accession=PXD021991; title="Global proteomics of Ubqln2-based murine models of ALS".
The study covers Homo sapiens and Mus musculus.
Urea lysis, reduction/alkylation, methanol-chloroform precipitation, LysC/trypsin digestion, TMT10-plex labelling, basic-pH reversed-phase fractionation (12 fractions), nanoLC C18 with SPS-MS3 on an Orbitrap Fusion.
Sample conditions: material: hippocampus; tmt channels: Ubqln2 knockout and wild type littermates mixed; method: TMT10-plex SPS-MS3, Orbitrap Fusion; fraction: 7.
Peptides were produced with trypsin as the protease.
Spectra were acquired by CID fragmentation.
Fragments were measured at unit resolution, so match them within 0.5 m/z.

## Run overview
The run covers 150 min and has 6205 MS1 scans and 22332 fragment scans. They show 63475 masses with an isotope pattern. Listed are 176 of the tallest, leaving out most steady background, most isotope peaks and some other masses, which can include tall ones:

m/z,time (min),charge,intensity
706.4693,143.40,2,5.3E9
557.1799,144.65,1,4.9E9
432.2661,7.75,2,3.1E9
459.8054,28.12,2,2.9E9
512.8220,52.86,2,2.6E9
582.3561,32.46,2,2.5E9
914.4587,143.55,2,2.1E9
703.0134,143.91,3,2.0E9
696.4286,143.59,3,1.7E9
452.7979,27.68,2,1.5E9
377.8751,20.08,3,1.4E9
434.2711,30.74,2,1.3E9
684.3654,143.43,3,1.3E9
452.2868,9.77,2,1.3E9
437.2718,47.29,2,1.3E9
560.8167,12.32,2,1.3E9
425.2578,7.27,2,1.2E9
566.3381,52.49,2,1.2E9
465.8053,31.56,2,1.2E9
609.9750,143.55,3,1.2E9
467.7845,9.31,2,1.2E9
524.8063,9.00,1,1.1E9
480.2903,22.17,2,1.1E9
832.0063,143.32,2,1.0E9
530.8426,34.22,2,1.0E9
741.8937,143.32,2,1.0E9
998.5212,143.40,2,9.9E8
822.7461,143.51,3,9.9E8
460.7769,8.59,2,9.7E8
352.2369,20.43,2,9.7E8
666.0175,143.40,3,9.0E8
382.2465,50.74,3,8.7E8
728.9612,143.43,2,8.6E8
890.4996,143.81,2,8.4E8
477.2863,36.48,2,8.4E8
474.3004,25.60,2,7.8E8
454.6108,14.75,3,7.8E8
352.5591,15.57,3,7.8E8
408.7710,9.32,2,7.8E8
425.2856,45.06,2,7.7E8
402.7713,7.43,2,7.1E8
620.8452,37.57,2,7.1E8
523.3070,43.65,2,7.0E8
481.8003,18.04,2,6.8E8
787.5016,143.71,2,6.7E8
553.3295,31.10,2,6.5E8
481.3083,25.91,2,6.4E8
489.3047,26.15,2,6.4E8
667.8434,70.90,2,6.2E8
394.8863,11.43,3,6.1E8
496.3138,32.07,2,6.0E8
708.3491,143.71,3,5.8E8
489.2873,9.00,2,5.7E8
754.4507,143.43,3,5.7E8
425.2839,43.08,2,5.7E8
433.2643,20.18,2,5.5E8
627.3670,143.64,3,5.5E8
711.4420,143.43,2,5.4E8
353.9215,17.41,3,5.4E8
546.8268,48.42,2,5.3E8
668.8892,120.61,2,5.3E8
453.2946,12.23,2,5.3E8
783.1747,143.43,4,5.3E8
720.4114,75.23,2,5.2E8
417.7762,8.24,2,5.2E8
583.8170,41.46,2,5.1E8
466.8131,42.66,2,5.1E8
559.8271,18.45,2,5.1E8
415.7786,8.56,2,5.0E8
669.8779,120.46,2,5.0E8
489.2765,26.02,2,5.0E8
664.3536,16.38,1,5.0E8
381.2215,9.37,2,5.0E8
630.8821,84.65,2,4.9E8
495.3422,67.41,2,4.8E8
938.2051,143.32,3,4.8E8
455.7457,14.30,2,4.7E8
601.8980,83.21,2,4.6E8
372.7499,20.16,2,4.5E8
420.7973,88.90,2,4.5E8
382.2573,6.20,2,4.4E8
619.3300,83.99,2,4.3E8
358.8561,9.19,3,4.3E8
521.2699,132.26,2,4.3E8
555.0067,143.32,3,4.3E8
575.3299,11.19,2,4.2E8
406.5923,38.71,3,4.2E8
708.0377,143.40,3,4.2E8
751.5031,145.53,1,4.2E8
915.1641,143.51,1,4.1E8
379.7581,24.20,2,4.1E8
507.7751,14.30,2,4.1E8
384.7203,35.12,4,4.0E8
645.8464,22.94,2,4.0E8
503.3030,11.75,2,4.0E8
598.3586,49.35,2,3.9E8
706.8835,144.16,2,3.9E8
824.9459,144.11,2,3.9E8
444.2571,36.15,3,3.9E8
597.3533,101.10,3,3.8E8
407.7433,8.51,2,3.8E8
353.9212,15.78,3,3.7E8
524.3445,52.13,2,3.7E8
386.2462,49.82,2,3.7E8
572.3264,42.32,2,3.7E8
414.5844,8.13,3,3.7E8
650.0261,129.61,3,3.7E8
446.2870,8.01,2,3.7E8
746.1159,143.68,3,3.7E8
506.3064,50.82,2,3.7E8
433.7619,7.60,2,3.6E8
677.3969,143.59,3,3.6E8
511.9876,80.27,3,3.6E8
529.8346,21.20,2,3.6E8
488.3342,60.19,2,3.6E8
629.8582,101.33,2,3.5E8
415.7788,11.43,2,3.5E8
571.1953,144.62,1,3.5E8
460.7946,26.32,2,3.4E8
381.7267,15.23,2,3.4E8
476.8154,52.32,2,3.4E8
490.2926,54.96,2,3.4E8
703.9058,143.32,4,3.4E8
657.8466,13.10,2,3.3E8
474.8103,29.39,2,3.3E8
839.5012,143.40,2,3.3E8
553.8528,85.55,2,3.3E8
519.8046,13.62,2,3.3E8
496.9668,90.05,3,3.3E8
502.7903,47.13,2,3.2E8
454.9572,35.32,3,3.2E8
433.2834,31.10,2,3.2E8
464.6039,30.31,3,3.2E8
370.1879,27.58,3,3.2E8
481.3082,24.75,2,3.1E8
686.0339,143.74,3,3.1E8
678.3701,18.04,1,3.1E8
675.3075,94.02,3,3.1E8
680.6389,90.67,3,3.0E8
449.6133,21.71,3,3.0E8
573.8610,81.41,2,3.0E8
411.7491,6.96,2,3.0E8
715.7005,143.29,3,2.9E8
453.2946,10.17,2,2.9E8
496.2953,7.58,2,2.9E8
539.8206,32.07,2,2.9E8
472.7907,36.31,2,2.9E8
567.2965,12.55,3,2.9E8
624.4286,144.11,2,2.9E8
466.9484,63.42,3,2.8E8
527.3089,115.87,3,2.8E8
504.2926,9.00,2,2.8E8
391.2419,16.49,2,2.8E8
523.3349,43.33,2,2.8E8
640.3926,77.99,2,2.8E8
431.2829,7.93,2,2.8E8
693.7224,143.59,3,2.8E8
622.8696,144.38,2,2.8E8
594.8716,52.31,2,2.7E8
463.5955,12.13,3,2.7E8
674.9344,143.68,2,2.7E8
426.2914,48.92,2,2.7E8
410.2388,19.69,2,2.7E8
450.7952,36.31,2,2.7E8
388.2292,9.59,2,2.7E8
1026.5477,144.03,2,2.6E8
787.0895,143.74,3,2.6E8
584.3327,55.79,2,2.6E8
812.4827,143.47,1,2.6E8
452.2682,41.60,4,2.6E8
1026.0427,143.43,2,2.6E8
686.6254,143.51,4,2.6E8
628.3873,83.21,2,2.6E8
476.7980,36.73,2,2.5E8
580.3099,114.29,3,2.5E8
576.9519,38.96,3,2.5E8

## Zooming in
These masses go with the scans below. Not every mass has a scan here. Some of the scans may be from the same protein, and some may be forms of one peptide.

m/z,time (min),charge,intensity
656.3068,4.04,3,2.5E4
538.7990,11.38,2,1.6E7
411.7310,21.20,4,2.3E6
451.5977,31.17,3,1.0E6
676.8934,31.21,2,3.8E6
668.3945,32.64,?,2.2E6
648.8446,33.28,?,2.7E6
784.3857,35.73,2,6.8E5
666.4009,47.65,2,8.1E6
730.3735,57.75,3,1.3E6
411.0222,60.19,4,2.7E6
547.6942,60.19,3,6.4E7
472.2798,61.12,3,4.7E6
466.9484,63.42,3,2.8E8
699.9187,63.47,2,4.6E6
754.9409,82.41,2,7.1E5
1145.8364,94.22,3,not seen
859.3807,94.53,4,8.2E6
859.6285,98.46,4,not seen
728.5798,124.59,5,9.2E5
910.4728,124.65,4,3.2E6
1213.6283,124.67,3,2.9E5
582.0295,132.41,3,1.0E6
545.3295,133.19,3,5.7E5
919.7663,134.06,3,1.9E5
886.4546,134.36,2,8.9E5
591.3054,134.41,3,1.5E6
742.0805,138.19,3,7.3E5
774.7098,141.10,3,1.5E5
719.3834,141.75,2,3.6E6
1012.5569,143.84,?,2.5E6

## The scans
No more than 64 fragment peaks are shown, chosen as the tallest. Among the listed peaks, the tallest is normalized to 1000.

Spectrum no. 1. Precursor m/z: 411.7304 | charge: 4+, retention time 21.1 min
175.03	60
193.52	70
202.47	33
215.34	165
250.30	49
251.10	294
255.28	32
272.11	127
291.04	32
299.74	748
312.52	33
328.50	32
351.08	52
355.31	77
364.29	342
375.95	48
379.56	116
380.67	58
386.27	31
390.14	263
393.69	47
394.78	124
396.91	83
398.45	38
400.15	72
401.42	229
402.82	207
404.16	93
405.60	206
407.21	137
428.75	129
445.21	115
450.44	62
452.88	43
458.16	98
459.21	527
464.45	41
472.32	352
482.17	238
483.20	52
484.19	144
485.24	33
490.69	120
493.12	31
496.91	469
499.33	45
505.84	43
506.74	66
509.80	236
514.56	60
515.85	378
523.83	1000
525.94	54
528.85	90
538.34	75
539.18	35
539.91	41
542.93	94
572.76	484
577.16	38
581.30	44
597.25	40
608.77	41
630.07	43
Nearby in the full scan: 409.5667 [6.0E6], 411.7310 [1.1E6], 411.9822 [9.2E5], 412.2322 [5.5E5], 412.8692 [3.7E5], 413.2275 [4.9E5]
Annotation: 175.03 y1 | 272.11 y2 | 499.33 y4 | 299.74 y5 2+ | 364.29 y6 2+ | 428.75 y7 2+ | 472.32 y8 2+ | 515.85 y9 2+ | 572.76 y10 2+ | 386.27 b1 | 251.10 b2 2+ | 394.78 b5 2+ | 459.21 b6 2+ | 523.83 b7 2+ | 484.19 b2-NH3 | 485.24 b2-NH3 iso1
Assignment: (tmt)-RN(deam)LSSEEVARPR (99%)

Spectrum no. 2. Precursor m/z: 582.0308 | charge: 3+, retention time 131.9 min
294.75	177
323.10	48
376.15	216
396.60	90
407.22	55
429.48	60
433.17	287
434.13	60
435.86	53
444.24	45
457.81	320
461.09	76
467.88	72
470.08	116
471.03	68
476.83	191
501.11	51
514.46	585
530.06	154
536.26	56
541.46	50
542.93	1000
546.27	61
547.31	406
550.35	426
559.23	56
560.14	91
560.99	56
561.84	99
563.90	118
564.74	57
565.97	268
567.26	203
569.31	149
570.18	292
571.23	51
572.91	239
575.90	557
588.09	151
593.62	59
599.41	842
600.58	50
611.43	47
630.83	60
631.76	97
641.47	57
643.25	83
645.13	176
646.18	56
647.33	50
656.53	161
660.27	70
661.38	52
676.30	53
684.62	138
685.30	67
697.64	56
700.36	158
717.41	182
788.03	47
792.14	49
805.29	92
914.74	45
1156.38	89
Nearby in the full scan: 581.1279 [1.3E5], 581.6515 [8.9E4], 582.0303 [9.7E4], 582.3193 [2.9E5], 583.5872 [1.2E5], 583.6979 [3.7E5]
Annotation: 376.15 y1 | 433.17 y2 | 547.31 y3 | 660.27 y4 | 717.41 y5 | 444.24 y7 2+ | 550.35 y9 2+ | 645.13 b4 | 457.81 b7 2+ | 514.46 b8 2+ | 542.93 b9 2+ | 599.41 b10 2+ | 656.53 b11 2+ | 684.62 b12 2+ | 643.25 y4-NH3 | 700.36 y5-NH3 | 575.90 prec-H2O 3+ | 434.13 y2 iso1 | 646.18 b4 iso1
Assignment: (tmt)-VTSQVLGLGINGK(tmt) (99%)

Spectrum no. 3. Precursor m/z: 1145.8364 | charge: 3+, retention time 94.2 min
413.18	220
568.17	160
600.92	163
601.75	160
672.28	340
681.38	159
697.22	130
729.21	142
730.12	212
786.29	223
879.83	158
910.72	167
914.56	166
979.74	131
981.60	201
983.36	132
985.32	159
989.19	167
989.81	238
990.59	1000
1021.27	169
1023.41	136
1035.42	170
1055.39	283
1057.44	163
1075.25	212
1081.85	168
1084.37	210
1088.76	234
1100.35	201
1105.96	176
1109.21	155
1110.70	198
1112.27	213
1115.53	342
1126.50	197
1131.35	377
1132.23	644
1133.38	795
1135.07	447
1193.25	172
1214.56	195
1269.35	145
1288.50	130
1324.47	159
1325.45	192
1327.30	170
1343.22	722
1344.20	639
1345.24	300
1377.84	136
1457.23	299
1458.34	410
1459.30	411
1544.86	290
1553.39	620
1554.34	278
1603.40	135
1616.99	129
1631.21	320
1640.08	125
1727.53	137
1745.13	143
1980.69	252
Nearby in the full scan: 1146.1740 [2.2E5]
Annotation: none made
Assignment: no reliable match

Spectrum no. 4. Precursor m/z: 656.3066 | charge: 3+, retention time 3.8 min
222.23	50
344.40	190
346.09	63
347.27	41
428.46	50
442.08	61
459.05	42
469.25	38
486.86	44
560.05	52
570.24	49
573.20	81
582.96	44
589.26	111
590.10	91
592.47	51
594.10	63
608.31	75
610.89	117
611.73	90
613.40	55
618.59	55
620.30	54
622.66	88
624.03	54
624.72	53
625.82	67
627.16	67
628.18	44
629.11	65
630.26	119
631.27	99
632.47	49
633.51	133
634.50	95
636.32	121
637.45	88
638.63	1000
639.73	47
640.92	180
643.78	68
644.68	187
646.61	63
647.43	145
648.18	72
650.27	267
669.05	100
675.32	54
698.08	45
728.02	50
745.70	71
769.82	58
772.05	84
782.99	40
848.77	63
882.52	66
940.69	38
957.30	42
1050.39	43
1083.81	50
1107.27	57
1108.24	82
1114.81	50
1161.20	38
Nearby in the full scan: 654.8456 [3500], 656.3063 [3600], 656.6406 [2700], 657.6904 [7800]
Annotation: 459.05 y14 2+ | 573.20 y18 2+ | 630.26 y20 2+ | 344.40 b1 | 669.05 b17 2+ | 782.99 b21 2+ | 613.40 y9-H2O
Assignment: (tmt)-NPPGGGGGGGGGGGGGGGGGGGGGGR (90%)

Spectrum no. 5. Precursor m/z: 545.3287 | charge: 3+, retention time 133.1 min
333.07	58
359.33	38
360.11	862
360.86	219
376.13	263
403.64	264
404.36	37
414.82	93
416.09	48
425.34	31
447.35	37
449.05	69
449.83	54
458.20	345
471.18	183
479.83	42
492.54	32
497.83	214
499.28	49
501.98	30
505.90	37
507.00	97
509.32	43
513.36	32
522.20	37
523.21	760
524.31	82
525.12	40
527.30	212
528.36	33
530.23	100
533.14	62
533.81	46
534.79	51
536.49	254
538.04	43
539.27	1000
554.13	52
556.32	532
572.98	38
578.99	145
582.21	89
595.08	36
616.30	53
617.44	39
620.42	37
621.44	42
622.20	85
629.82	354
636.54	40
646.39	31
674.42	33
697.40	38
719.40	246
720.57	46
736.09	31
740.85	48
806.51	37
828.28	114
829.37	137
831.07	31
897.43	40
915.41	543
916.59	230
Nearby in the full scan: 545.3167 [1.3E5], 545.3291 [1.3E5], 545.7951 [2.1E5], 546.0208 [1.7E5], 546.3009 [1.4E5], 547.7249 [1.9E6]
Annotation: 376.13 y1 | 523.21 y2 | 622.20 y3 | 719.40 y4 | 360.11 y4 2+ | 806.51 y5 | 403.64 y5 2+ | 533.81 y7 2+ | 582.21 y8 2+ | 471.18 b3 | 333.07 b5 2+ | 828.28 b6 | 414.82 b6 2+ | 915.41 b7 | 458.20 b7 2+ | 507.00 b8 2+ | 556.32 b9 2+ | 629.82 b10 2+ | 897.43 b7-H2O | 497.83 b8-H2O 2+ | 539.27 prec-H2O 3+ | 524.31 y2 iso1 | 720.57 y4 iso1 | 916.59 b7 iso1
Assignment: (tmt)-AGLPPYSPVFK(tmt) (99%)

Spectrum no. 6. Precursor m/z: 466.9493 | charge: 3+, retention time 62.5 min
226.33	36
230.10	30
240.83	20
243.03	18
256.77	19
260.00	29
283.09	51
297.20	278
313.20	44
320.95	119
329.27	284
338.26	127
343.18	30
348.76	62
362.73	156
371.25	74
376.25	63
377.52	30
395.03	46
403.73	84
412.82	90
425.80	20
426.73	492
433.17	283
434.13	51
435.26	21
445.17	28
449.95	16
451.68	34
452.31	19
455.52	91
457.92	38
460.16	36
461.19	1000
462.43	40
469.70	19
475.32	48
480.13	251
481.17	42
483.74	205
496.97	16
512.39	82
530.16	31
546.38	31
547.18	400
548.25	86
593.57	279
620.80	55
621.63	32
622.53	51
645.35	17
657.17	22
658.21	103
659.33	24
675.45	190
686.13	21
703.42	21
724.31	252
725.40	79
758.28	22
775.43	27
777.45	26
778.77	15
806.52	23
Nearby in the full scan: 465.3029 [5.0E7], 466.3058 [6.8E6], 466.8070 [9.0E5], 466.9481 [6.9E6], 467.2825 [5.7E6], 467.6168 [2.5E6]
Annotation: 376.25 y1 | 433.17 y2 | 547.18 y3 | 675.45 y4 | 338.26 y4 2+ | 403.73 y5 2+ | 460.16 y6 2+ | 343.18 b1 | 480.13 b2 | 297.20 b3 2+ | 724.31 b4 | 362.73 b4 2+ | 426.73 b5 2+ | 483.74 b6 2+ | 512.39 b7 2+ | 658.21 y4-NH3 | 461.19 prec-H2O 3+ | 434.13 y2 iso1 | 481.17 b2 iso1 | 548.25 y3 iso1 | 659.33 y4-NH3 iso1 | 725.40 b4 iso1
Assignment: (tmt)-IHLMQNGK(tmt) (99%)

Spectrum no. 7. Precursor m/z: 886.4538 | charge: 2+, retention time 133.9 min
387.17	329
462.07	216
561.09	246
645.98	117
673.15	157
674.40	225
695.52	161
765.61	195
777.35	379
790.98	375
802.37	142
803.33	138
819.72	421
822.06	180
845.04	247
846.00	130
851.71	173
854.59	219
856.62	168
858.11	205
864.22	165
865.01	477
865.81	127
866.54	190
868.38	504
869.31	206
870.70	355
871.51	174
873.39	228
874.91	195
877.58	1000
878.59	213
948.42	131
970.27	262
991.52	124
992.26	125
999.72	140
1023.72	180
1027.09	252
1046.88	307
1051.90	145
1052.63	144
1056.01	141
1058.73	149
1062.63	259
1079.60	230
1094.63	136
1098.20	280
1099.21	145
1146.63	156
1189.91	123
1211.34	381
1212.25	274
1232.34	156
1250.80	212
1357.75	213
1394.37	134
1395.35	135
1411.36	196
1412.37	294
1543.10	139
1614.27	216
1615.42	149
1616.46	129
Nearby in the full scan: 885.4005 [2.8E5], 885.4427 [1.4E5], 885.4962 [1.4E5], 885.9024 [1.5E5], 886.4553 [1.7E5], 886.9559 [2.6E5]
Annotation: 970.27 y7 | 1098.20 y8 | 1211.34 y9 | 1411.36 y11 | 462.07 b2 | 561.09 b3 | 674.40 b4 | 802.37 b5 | 1079.60 b7 | 877.58 prec-H2O 2+ | 1099.21 y8 iso1 | 1212.25 y9 iso1
Assignment: (tmt)-MTVLQNYFEQNR (99%)

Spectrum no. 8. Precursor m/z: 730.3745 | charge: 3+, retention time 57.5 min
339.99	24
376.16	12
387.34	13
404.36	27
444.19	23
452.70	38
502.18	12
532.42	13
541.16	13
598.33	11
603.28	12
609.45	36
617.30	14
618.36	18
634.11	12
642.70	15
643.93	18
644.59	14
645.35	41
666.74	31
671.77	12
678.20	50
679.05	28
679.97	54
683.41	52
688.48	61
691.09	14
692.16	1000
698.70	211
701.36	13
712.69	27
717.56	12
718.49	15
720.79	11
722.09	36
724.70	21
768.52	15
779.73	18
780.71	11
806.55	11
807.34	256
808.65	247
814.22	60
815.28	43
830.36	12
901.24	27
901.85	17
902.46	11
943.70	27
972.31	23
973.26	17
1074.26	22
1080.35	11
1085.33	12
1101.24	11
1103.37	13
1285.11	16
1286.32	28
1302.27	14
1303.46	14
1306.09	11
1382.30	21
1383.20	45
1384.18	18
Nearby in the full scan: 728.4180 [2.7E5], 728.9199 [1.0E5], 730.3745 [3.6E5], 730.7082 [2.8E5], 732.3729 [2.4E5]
Annotation: 814.22 y7 | 901.24 y8 | 972.31 y9 | 692.16 y13 2+ | 444.19 b2 | 678.20 b4 | 807.34 b5 | 452.70 b6 2+ | 609.45 b9 2+ | 688.48 b11 2+ | 679.05 b4 iso1 | 973.26 y9 iso1
Assignment: (tmt)-TLPHEPPSEASPGQVEER (99%)

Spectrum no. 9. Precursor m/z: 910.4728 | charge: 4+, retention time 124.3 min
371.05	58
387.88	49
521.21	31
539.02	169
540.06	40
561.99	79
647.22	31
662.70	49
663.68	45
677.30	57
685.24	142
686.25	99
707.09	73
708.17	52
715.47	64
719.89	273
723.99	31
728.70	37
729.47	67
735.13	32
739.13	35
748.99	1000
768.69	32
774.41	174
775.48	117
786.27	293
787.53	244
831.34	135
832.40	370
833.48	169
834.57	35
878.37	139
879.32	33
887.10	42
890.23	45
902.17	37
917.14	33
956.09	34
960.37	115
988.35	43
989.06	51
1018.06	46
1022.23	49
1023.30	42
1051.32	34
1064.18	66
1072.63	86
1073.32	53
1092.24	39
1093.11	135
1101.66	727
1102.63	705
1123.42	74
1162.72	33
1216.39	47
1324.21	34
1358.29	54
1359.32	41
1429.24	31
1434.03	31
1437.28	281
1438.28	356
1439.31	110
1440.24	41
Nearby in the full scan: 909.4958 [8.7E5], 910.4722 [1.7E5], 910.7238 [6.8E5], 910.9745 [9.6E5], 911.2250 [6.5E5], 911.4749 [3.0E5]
Annotation: 677.30 y7 | 774.41 y8 | 831.34 y9 | 832.40 y19 2+ | 960.37 y22 2+ | 1101.66 y25 2+ | 685.24 b4 | 786.27 b5 | 1051.32 b8 | 988.35 b18 2+ | 1072.63 b20 2+
Assignment: (tmt)-EQVVTPPAASDIPADSPAPAPPGPTGSAGPPGPPGPR (90%)

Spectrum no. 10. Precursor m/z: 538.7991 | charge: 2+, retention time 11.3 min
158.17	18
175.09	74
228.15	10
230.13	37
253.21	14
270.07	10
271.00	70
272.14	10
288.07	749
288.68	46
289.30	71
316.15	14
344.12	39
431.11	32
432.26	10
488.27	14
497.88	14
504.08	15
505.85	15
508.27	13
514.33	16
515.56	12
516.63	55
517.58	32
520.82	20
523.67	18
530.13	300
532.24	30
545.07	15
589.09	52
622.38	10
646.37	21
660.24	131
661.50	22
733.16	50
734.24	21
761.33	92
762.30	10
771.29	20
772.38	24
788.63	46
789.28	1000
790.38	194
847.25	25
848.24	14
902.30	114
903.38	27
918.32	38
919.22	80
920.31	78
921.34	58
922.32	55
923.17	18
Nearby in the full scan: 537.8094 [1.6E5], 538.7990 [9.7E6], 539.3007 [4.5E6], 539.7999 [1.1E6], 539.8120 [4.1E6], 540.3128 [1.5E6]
Annotation: 175.09 y1 | 288.07 y2 | 646.37 y6 | 733.16 y7 | 344.12 b1 | 431.11 b2 | 532.24 b3 | 589.09 b4 | 660.24 b5 | 789.28 b6 | 902.30 b7 | 271.00 y2-NH3 | 772.38 b6-NH3 | 761.33 a6 | 530.13 prec-H2O 2+ | 432.26 b2 iso1 | 734.24 y7 iso1 | 790.38 b6 iso1 | 903.38 b7 iso1
Assignment: (tmt)-NSTGAELR (95%)

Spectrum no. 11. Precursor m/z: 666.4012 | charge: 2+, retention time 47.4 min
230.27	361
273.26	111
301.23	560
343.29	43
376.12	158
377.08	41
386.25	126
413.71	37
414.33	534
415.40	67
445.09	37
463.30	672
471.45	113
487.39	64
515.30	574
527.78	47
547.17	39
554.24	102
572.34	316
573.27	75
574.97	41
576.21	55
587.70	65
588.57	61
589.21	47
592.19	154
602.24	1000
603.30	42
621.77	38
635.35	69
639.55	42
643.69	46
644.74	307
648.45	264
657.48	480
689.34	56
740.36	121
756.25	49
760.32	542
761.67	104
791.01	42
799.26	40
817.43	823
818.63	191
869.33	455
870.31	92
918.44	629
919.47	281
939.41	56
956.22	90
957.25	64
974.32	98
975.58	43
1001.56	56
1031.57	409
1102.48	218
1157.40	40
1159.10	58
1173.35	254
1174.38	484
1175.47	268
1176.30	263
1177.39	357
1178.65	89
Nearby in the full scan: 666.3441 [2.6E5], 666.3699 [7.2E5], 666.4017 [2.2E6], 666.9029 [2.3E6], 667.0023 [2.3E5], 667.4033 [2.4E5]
Annotation: 376.12 y1 | 463.30 y2 | 592.19 y3 | 760.32 y5 | 817.43 y6 | 918.44 y7 | 1031.57 y8 | 301.23 b1 | 414.33 b2 | 515.30 b3 | 572.34 b4 | 740.36 b6 | 869.33 b7 | 554.24 b4-H2O | 273.26 a1 | 386.25 a2 | 487.39 a3 | 657.48 prec-H2O 2+ | 377.08 y1 iso1 | 415.40 b2 iso1 | 573.27 b4 iso1 | 870.31 b7 iso1 | 919.47 y7 iso1
Assignment: (tmt)-ALTGPAESK(tmt) (99%)

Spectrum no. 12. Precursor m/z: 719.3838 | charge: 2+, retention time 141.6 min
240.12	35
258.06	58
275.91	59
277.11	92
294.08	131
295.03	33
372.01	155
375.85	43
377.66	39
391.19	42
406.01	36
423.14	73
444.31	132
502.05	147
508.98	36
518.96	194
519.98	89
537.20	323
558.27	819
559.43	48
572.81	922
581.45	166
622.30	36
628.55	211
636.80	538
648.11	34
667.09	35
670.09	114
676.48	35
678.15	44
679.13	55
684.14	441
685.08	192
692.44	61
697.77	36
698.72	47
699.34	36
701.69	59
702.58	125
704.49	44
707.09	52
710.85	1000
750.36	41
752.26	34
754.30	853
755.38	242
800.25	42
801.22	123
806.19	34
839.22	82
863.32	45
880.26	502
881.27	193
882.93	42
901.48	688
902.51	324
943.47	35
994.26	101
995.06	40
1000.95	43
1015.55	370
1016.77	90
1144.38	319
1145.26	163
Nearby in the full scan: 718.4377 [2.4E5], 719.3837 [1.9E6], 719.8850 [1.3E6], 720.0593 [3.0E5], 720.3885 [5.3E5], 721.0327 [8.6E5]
Annotation: 294.08 y2 | 423.14 y3 | 537.20 y4 | 684.14 y5 | 880.26 y7 | 994.26 y8 | 444.31 b2 | 558.27 b3 | 754.30 b5 | 901.48 b6 | 1015.55 b7 | 1144.38 b8 | 277.11 y2-NH3 | 406.01 y3-NH3 | 863.32 y7-NH3 | 559.43 b3 iso1 | 685.08 y5 iso1 | 755.38 b5 iso1 | 881.27 y7 iso1 | 902.51 b6 iso1 | 995.06 y8 iso1 | 1145.26 b8 iso1
Assignment: (tmt)-TLNPVFNEQF (99%)

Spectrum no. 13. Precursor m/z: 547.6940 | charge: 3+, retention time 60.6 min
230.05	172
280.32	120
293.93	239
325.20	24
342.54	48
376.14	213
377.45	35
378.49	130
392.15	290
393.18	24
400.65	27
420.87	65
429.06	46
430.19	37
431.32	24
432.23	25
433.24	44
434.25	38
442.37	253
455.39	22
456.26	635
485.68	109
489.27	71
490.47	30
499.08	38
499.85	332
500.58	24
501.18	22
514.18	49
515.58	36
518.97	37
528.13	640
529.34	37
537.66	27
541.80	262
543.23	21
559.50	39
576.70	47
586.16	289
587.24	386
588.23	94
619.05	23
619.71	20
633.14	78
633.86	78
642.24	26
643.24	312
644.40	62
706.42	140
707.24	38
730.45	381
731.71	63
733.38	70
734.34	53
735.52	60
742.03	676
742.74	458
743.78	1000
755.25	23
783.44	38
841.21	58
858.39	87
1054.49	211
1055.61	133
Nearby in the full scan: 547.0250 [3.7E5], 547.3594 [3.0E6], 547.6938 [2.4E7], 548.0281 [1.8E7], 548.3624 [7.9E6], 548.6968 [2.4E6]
Annotation: 376.14 y1 | 489.27 y2 | 586.16 y3 | 643.24 y4 | 730.45 y5 | 858.39 y6 | 1054.49 y8 | 587.24 b1 | 783.44 b3 | 392.15 b3 2+ | 456.26 b4 2+ | 499.85 b5 2+ | 576.70 b7 2+ | 293.93 y3 2+ or b1 2+ | 528.13 b6 2+ or y8 2+ | 541.80 prec-H2O 3+ | 490.47 y2 iso1 | 588.23 b1 iso1 | 644.40 y4 iso1
Assignment: (tmt)-K(tmt)PVQSGPLK(tmt) (99%)

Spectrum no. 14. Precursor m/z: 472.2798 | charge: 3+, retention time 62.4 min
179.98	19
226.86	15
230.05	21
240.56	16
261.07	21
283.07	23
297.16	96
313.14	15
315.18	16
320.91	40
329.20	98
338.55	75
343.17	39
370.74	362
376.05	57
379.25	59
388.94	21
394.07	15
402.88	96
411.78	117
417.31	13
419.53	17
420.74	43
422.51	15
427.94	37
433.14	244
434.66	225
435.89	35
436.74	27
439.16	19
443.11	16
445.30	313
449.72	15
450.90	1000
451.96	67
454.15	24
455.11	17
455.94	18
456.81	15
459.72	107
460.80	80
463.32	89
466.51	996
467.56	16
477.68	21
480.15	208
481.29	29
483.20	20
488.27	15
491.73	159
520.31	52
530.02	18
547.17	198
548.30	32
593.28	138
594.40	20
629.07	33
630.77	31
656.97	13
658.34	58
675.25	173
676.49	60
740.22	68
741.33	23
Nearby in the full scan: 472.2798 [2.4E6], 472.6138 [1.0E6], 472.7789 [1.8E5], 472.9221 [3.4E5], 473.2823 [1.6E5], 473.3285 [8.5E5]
Compared with scan 6, this peptide measures about 15.99 Da heavier. Shared peaks include scan 6's b1, b2, b3 2+, y1, y2, y3 and y4. Moved by the same mass, divided by the ion's charge: that scan's b4 to 740.22, b4 2+ to 370.74, b5 2+ to 434.66, b6 2+ to 491.73, b7 2+ to 520.31.
Annotation: 376.05 y1 | 433.14 y2 | 547.17 y3 | 675.25 y4 | 411.78 y5 2+ | 343.17 b1 | 480.15 b2 | 593.28 b3 | 297.16 b3 2+ | 740.22 b4 | 370.74 b4 2+ | 434.66 b5 2+ | 491.73 b6 2+ | 520.31 b7 2+ | 466.51 prec-H2O 3+ | 481.29 b2 iso1 | 548.30 y3 iso1 | 594.40 b3 iso1 | 741.33 b4 iso1
Assignment: (tmt)-IHLM(ox)QNGK(tmt) (99%)

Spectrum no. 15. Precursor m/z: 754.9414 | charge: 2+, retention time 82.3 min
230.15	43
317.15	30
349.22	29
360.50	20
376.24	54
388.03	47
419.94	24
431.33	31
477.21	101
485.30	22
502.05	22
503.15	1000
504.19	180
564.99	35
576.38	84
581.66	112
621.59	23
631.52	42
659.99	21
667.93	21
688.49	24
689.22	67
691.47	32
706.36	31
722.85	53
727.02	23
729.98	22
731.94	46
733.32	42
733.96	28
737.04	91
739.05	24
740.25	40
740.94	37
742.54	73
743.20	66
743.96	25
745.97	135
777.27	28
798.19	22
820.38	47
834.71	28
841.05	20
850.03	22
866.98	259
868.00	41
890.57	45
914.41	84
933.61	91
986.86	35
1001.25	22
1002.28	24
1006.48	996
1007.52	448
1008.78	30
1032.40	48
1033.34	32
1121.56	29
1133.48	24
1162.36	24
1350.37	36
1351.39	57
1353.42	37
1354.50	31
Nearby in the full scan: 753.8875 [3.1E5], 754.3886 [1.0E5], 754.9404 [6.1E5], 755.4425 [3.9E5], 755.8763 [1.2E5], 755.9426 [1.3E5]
Annotation: 376.24 y1 | 477.21 y2 | 576.38 y3 | 689.22 y4 | 1006.48 y7 | 1121.56 y8 | 317.15 b1 | 388.03 b2 | 503.15 b3 | 820.38 b6 | 933.61 b7 | 1032.40 b8 | 1133.48 b9 | 745.97 prec-H2O 2+ | 504.19 b3 iso1 | 1007.52 y7 iso1 | 1033.34 b8 iso1
Assignment: (tmt)-SADPGYLVTK(tmt) (99%)

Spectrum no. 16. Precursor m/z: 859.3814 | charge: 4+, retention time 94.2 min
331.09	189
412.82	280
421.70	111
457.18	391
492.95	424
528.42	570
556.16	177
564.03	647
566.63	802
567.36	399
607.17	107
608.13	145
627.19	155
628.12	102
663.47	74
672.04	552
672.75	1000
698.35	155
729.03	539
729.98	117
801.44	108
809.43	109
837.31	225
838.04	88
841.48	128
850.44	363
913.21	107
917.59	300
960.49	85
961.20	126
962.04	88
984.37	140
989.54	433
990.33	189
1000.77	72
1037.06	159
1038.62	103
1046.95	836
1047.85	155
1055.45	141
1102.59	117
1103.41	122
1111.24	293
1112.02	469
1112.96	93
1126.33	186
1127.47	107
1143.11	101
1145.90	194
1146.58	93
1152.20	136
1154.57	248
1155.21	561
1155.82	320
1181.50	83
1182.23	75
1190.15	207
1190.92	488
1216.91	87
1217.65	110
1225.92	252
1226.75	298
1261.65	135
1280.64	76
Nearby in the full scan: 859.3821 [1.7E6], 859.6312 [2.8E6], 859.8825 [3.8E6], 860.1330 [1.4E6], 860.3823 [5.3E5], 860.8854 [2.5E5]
Annotation: 729.03 y12 2+ | 917.59 y15 2+ | 961.20 y16 2+ | 989.54 y17 2+ | 1155.21 y20 2+ | 1190.92 y21 2+ | 1225.92 y22 2+ | 1261.65 y23 2+ | 841.48 y23 3+ | 331.09 b1 | 556.16 b4 | 627.19 b5 | 698.35 b6 | 492.95 b10 2+ | 1055.45 b11 | 564.03 b12 2+ | 801.44 b17 2+ | 1152.20 b23 2+ | 1102.59 y19-H2O 2+ | 1143.11 b23-H2O 2+ | 457.18 a3 | 528.42 b11 2+ or a4 | 913.21 y26 3+ or b9 | 960.49 y7-H2O or y28 3+ | 984.37 b10 or y29 3+ | 1046.95 y18 2+ or b21 2+
Assignment: (tmt)-TPGAAASGAAAASEDGSC(cam)GC(cam)LPNPGTFEEC(cam)HR (99%)

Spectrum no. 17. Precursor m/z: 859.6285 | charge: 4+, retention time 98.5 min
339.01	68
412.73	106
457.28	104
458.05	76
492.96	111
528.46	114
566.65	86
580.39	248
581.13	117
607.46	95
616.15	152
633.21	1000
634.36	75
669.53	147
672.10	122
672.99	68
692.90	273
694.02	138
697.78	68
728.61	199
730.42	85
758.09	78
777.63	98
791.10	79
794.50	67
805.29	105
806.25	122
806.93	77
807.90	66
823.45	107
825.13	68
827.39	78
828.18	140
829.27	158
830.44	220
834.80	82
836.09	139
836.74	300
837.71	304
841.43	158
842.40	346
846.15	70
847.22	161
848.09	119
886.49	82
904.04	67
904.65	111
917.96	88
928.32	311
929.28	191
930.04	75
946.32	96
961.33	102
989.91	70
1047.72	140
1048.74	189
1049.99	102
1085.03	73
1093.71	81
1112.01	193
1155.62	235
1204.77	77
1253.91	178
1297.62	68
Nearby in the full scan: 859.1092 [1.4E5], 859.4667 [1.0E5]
Annotation: 730.42 y5 | 837.71 y14 2+ | 917.96 y15 2+ | 1047.72 y18 2+ | 1112.01 y19 2+ | 1155.62 y20 2+ | 794.50 y21 3+ | 1297.62 y24 2+ | 842.40 b8 | 758.09 b16 2+ | 457.28 a3 or b9 2+ | 961.33 y16 2+ or y7-NH3
Assignment: (tmt)-TPGAAASGAAAASEDGSC(cam)GC(cam)LPN(deam)PGTFEEC(cam)HR (75%)

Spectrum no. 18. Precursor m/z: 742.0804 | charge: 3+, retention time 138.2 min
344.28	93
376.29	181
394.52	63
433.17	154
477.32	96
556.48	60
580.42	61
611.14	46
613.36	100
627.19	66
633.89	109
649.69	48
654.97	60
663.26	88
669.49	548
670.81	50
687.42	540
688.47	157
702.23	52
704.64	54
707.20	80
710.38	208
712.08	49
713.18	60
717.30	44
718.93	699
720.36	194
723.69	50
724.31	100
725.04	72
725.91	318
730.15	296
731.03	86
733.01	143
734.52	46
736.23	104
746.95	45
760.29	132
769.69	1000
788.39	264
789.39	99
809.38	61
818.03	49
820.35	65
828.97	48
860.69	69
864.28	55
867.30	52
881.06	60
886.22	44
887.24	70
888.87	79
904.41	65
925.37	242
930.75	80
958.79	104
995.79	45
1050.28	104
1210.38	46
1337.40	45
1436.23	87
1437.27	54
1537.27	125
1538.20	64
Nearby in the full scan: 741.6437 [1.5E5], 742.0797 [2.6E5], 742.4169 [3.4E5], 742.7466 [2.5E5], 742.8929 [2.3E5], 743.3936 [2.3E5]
Annotation: 376.29 y1 | 477.32 y2 | 687.42 y4 | 344.28 y4 2+ | 958.79 y7 | 820.35 b5 | 633.89 b9 2+ | 669.49 b10 2+ | 718.93 b11 2+ | 769.69 b12 2+ | 818.03 b13 2+ | 760.29 b12-H2O 2+ | 788.39 y5 or y13 2+ | 736.23 prec-H2O 3+ | 688.47 y4 iso1
Assignment: (tmt)-EQYGLGPYEAVTPLTK(tmt) (99%)

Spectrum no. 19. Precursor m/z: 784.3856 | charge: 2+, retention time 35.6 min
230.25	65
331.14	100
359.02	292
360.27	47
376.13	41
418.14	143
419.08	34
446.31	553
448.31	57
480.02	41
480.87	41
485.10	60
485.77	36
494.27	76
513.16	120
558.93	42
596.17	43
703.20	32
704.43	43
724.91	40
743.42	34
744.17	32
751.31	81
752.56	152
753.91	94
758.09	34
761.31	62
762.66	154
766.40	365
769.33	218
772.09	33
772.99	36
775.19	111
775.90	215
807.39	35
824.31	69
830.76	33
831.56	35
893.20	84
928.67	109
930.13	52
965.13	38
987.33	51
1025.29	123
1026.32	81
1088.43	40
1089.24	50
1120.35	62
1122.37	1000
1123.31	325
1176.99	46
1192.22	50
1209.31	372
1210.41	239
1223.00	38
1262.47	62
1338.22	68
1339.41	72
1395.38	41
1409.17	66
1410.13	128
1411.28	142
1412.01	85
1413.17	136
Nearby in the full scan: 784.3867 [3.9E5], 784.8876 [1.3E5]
Annotation: 480.02 y4 | 744.17 y6 | 1025.29 y9 | 513.16 y9 2+ | 1122.37 y10 | 1209.31 y11 | 359.02 b1 | 446.31 b2 | 824.31 b6 | 987.33 b7 | 1088.43 b8 | 1262.47 b10 | 376.13 y3-NH3 | 331.14 a1 | 418.14 a2 | 775.19 prec-H2O 2+ | 1026.32 y9 iso1 | 1123.31 y10 iso1 | 1210.41 y11 iso1
Assignment: (tmt)-ESPPPSYTSSMR (99%)

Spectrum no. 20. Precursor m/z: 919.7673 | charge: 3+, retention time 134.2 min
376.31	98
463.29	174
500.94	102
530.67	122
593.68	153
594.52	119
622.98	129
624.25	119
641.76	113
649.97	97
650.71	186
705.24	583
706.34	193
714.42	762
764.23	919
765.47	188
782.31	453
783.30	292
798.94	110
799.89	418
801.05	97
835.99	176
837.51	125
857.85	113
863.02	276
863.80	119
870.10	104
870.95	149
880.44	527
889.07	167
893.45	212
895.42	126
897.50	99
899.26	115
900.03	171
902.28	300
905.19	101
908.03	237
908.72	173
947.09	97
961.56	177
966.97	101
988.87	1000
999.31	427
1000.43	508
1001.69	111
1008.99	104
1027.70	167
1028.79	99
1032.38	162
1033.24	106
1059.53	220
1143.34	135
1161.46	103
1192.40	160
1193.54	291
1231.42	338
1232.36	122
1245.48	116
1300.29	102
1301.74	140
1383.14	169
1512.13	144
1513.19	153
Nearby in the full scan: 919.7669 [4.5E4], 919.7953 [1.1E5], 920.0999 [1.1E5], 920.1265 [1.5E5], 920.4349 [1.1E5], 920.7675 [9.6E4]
Annotation: 376.31 y1 | 463.29 y2 | 782.31 y5 | 1059.53 y7 | 1245.48 y9 | 961.56 y15 2+ | 999.31 b6 | 988.87 b15 2+ | 705.24 b4-H2O | 1193.54 b8-H2O | 706.34 b4-H2O iso1 | 783.30 y5 iso1
Assignment: (tmt)-FQMSLYPDATEGENYGDM(ox)SK(tmt) (90%)

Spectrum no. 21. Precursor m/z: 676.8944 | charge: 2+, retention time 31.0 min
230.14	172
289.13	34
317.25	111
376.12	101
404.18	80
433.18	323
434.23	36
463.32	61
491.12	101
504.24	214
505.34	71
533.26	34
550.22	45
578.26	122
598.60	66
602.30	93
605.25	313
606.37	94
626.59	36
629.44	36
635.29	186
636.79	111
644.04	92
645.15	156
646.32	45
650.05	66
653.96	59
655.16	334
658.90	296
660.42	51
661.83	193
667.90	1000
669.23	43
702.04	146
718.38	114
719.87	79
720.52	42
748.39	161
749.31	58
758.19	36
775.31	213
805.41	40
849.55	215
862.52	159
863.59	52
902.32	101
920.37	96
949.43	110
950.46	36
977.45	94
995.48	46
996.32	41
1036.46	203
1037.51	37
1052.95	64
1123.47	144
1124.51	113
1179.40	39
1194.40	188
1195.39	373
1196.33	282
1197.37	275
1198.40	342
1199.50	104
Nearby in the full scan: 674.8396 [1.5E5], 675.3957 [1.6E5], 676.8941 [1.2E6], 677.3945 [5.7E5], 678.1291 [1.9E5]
Annotation: 433.18 y2 | 504.24 y3 | 605.25 y4 | 718.38 y5 | 775.31 y6 | 862.52 y7 | 949.43 y8 | 1036.46 y9 | 317.25 b1 | 404.18 b2 | 491.12 b3 | 578.26 b4 | 635.29 b5 | 748.39 b6 | 920.37 b8 | 977.45 b9 | 902.32 b8-H2O | 289.13 a1 | 463.32 a3 | 550.22 a4 | 376.12 a2 or y1 | 667.90 prec-H2O 2+ | 434.23 y2 iso1 | 505.34 y3 iso1 | 606.37 y4 iso1 | 749.31 b6 iso1 | 863.59 y7 iso1 | 950.46 y8 iso1 | 1037.51 y9 iso1
Assignment: (tmt)-SSSSGLTAGK(tmt) (99%)

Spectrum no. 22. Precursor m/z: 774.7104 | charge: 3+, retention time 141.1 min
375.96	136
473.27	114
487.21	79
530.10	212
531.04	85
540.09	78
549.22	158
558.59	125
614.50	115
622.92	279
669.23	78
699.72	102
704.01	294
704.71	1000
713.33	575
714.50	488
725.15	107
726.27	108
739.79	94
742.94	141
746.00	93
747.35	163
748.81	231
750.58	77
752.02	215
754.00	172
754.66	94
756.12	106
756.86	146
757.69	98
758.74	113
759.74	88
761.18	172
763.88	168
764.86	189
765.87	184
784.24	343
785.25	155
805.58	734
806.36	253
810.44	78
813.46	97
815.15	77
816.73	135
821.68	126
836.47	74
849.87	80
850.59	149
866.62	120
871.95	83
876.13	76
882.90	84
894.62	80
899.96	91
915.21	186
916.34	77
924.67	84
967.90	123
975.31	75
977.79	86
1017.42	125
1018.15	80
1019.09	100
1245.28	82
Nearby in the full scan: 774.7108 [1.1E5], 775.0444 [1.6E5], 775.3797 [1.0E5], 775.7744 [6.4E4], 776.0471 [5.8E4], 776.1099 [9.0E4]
Annotation: 487.21 y4 | 713.33 y6 | 784.24 y7 | 540.09 y9 2+ | 622.92 b9 2+ | 805.58 b12 2+ | 967.90 b15 2+ | 1017.42 b16 2+ | 704.71 y12 2+ or b10 2+ | 915.21 y8 or b6 | 785.25 y7 iso1
Assignment: (tmt)-AYSFC(cam)GTVEYMAPEVVNR (90%)

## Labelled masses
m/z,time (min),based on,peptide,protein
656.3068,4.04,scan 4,(tmt)-NPPGGGGGGGGGGGGGGGGGGGGGGR,Epb41l1
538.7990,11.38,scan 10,(tmt)-NSTGAELR,Syt1 (or a close relative)
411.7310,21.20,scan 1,(tmt)-RN(deam)LSSEEVARPR,Sgip1
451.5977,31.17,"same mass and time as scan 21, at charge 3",(tmt)-SSSSGLTAGK(tmt),Immt
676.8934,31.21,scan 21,(tmt)-SSSSGLTAGK(tmt),Immt
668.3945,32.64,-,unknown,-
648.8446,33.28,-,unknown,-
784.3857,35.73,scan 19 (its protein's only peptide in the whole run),(tmt)-ESPPPSYTSSMR,Ttyh3 (rests on one peptide)
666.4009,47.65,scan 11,(tmt)-ALTGPAESK(tmt),Gnaz
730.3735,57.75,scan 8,(tmt)-TLPHEPPSEASPGQVEER,Epb41l1
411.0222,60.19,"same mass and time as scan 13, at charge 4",(tmt)-K(tmt)PVQSGPLK(tmt),Immt
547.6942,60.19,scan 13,(tmt)-K(tmt)PVQSGPLK(tmt),Immt
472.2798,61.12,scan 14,(tmt)-IHLM(ox)QNGK(tmt),Syt1 (or a close relative)
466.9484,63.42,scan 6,(tmt)-IHLMQNGK(tmt),Syt1 (or a close relative)
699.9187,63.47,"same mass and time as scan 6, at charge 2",(tmt)-IHLMQNGK(tmt),Syt1 (or a close relative)
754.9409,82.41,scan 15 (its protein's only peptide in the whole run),(tmt)-SADPGYLVTK(tmt),Pcdhga4 (rests on one peptide)
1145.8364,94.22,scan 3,unknown,-
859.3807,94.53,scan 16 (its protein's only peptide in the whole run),(tmt)-TPGAAASGAAAASEDGSC(cam)GC(cam)LPNPGTFEEC(cam)HR,Tomm40 (rests on one peptide)
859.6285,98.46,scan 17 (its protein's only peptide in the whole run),(tmt)-TPGAAASGAAAASEDGSC(cam)GC(cam)LPN(deam)PGTFEEC(cam)HR (uncertain),"Tomm40, if the peptide is right (rests on one peptide)"
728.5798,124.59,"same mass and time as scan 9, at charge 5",(tmt)-EQVVTPPAASDIPADSPAPAPPGPTGSAGPPGPPGPR,Sgip1
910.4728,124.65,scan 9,(tmt)-EQVVTPPAASDIPADSPAPAPPGPTGSAGPPGPPGPR,Sgip1
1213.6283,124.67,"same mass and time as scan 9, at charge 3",(tmt)-EQVVTPPAASDIPADSPAPAPPGPTGSAGPPGPPGPR,Sgip1
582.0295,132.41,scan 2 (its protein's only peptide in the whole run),(tmt)-VTSQVLGLGINGK(tmt),Mapkapk2 (rests on one peptide)
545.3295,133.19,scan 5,(tmt)-AGLPPYSPVFK(tmt),Mtch1
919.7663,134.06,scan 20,(tmt)-FQMSLYPDATEGENYGDM(ox)SK(tmt),Vps13c
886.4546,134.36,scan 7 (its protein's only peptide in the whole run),(tmt)-MTVLQNYFEQNR,Atp6v1g1 (rests on one peptide)
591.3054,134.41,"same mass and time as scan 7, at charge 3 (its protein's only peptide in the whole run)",(tmt)-MTVLQNYFEQNR,Atp6v1g1 (rests on one peptide)
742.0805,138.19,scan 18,(tmt)-EQYGLGPYEAVTPLTK(tmt),Tp53bp1
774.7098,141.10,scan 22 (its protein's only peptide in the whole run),(tmt)-AYSFC(cam)GTVEYMAPEVVNR,Rps6ka1 (or a close relative) (rests on one peptide)
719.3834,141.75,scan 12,(tmt)-TLNPVFNEQF,Syt1
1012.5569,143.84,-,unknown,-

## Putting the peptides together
- Scans 1 and 9: 2 peptides of SH3-containing GRB2-like protein 3-interacting protein 1 (Sgip1, Q8VD37). These scans cover residues 166-177 and 331-367 of its 806 residues.
- Scans 4 and 8: 2 peptides of Erythrocyte membrane protein band 4.1 like 1 (Epb41l1, E9PV14). These scans cover residues 894-919 and 1110-1127 of its 1556 residues.
- Scans 6, 10, 12 and 14: 3 peptides of Synaptotagmin-1 (Syt1, P46096). These scans cover residues 201-210, 314-321 and 381-388 of its 421 residues. 2 of the peptides could also come from a close relative.
- Scans 13 and 21: 2 peptides of MICOS complex subunit Mic60 (Immt, Q8CAQ8). These scans cover residues 36-45 and 102-110 of its 757 residues.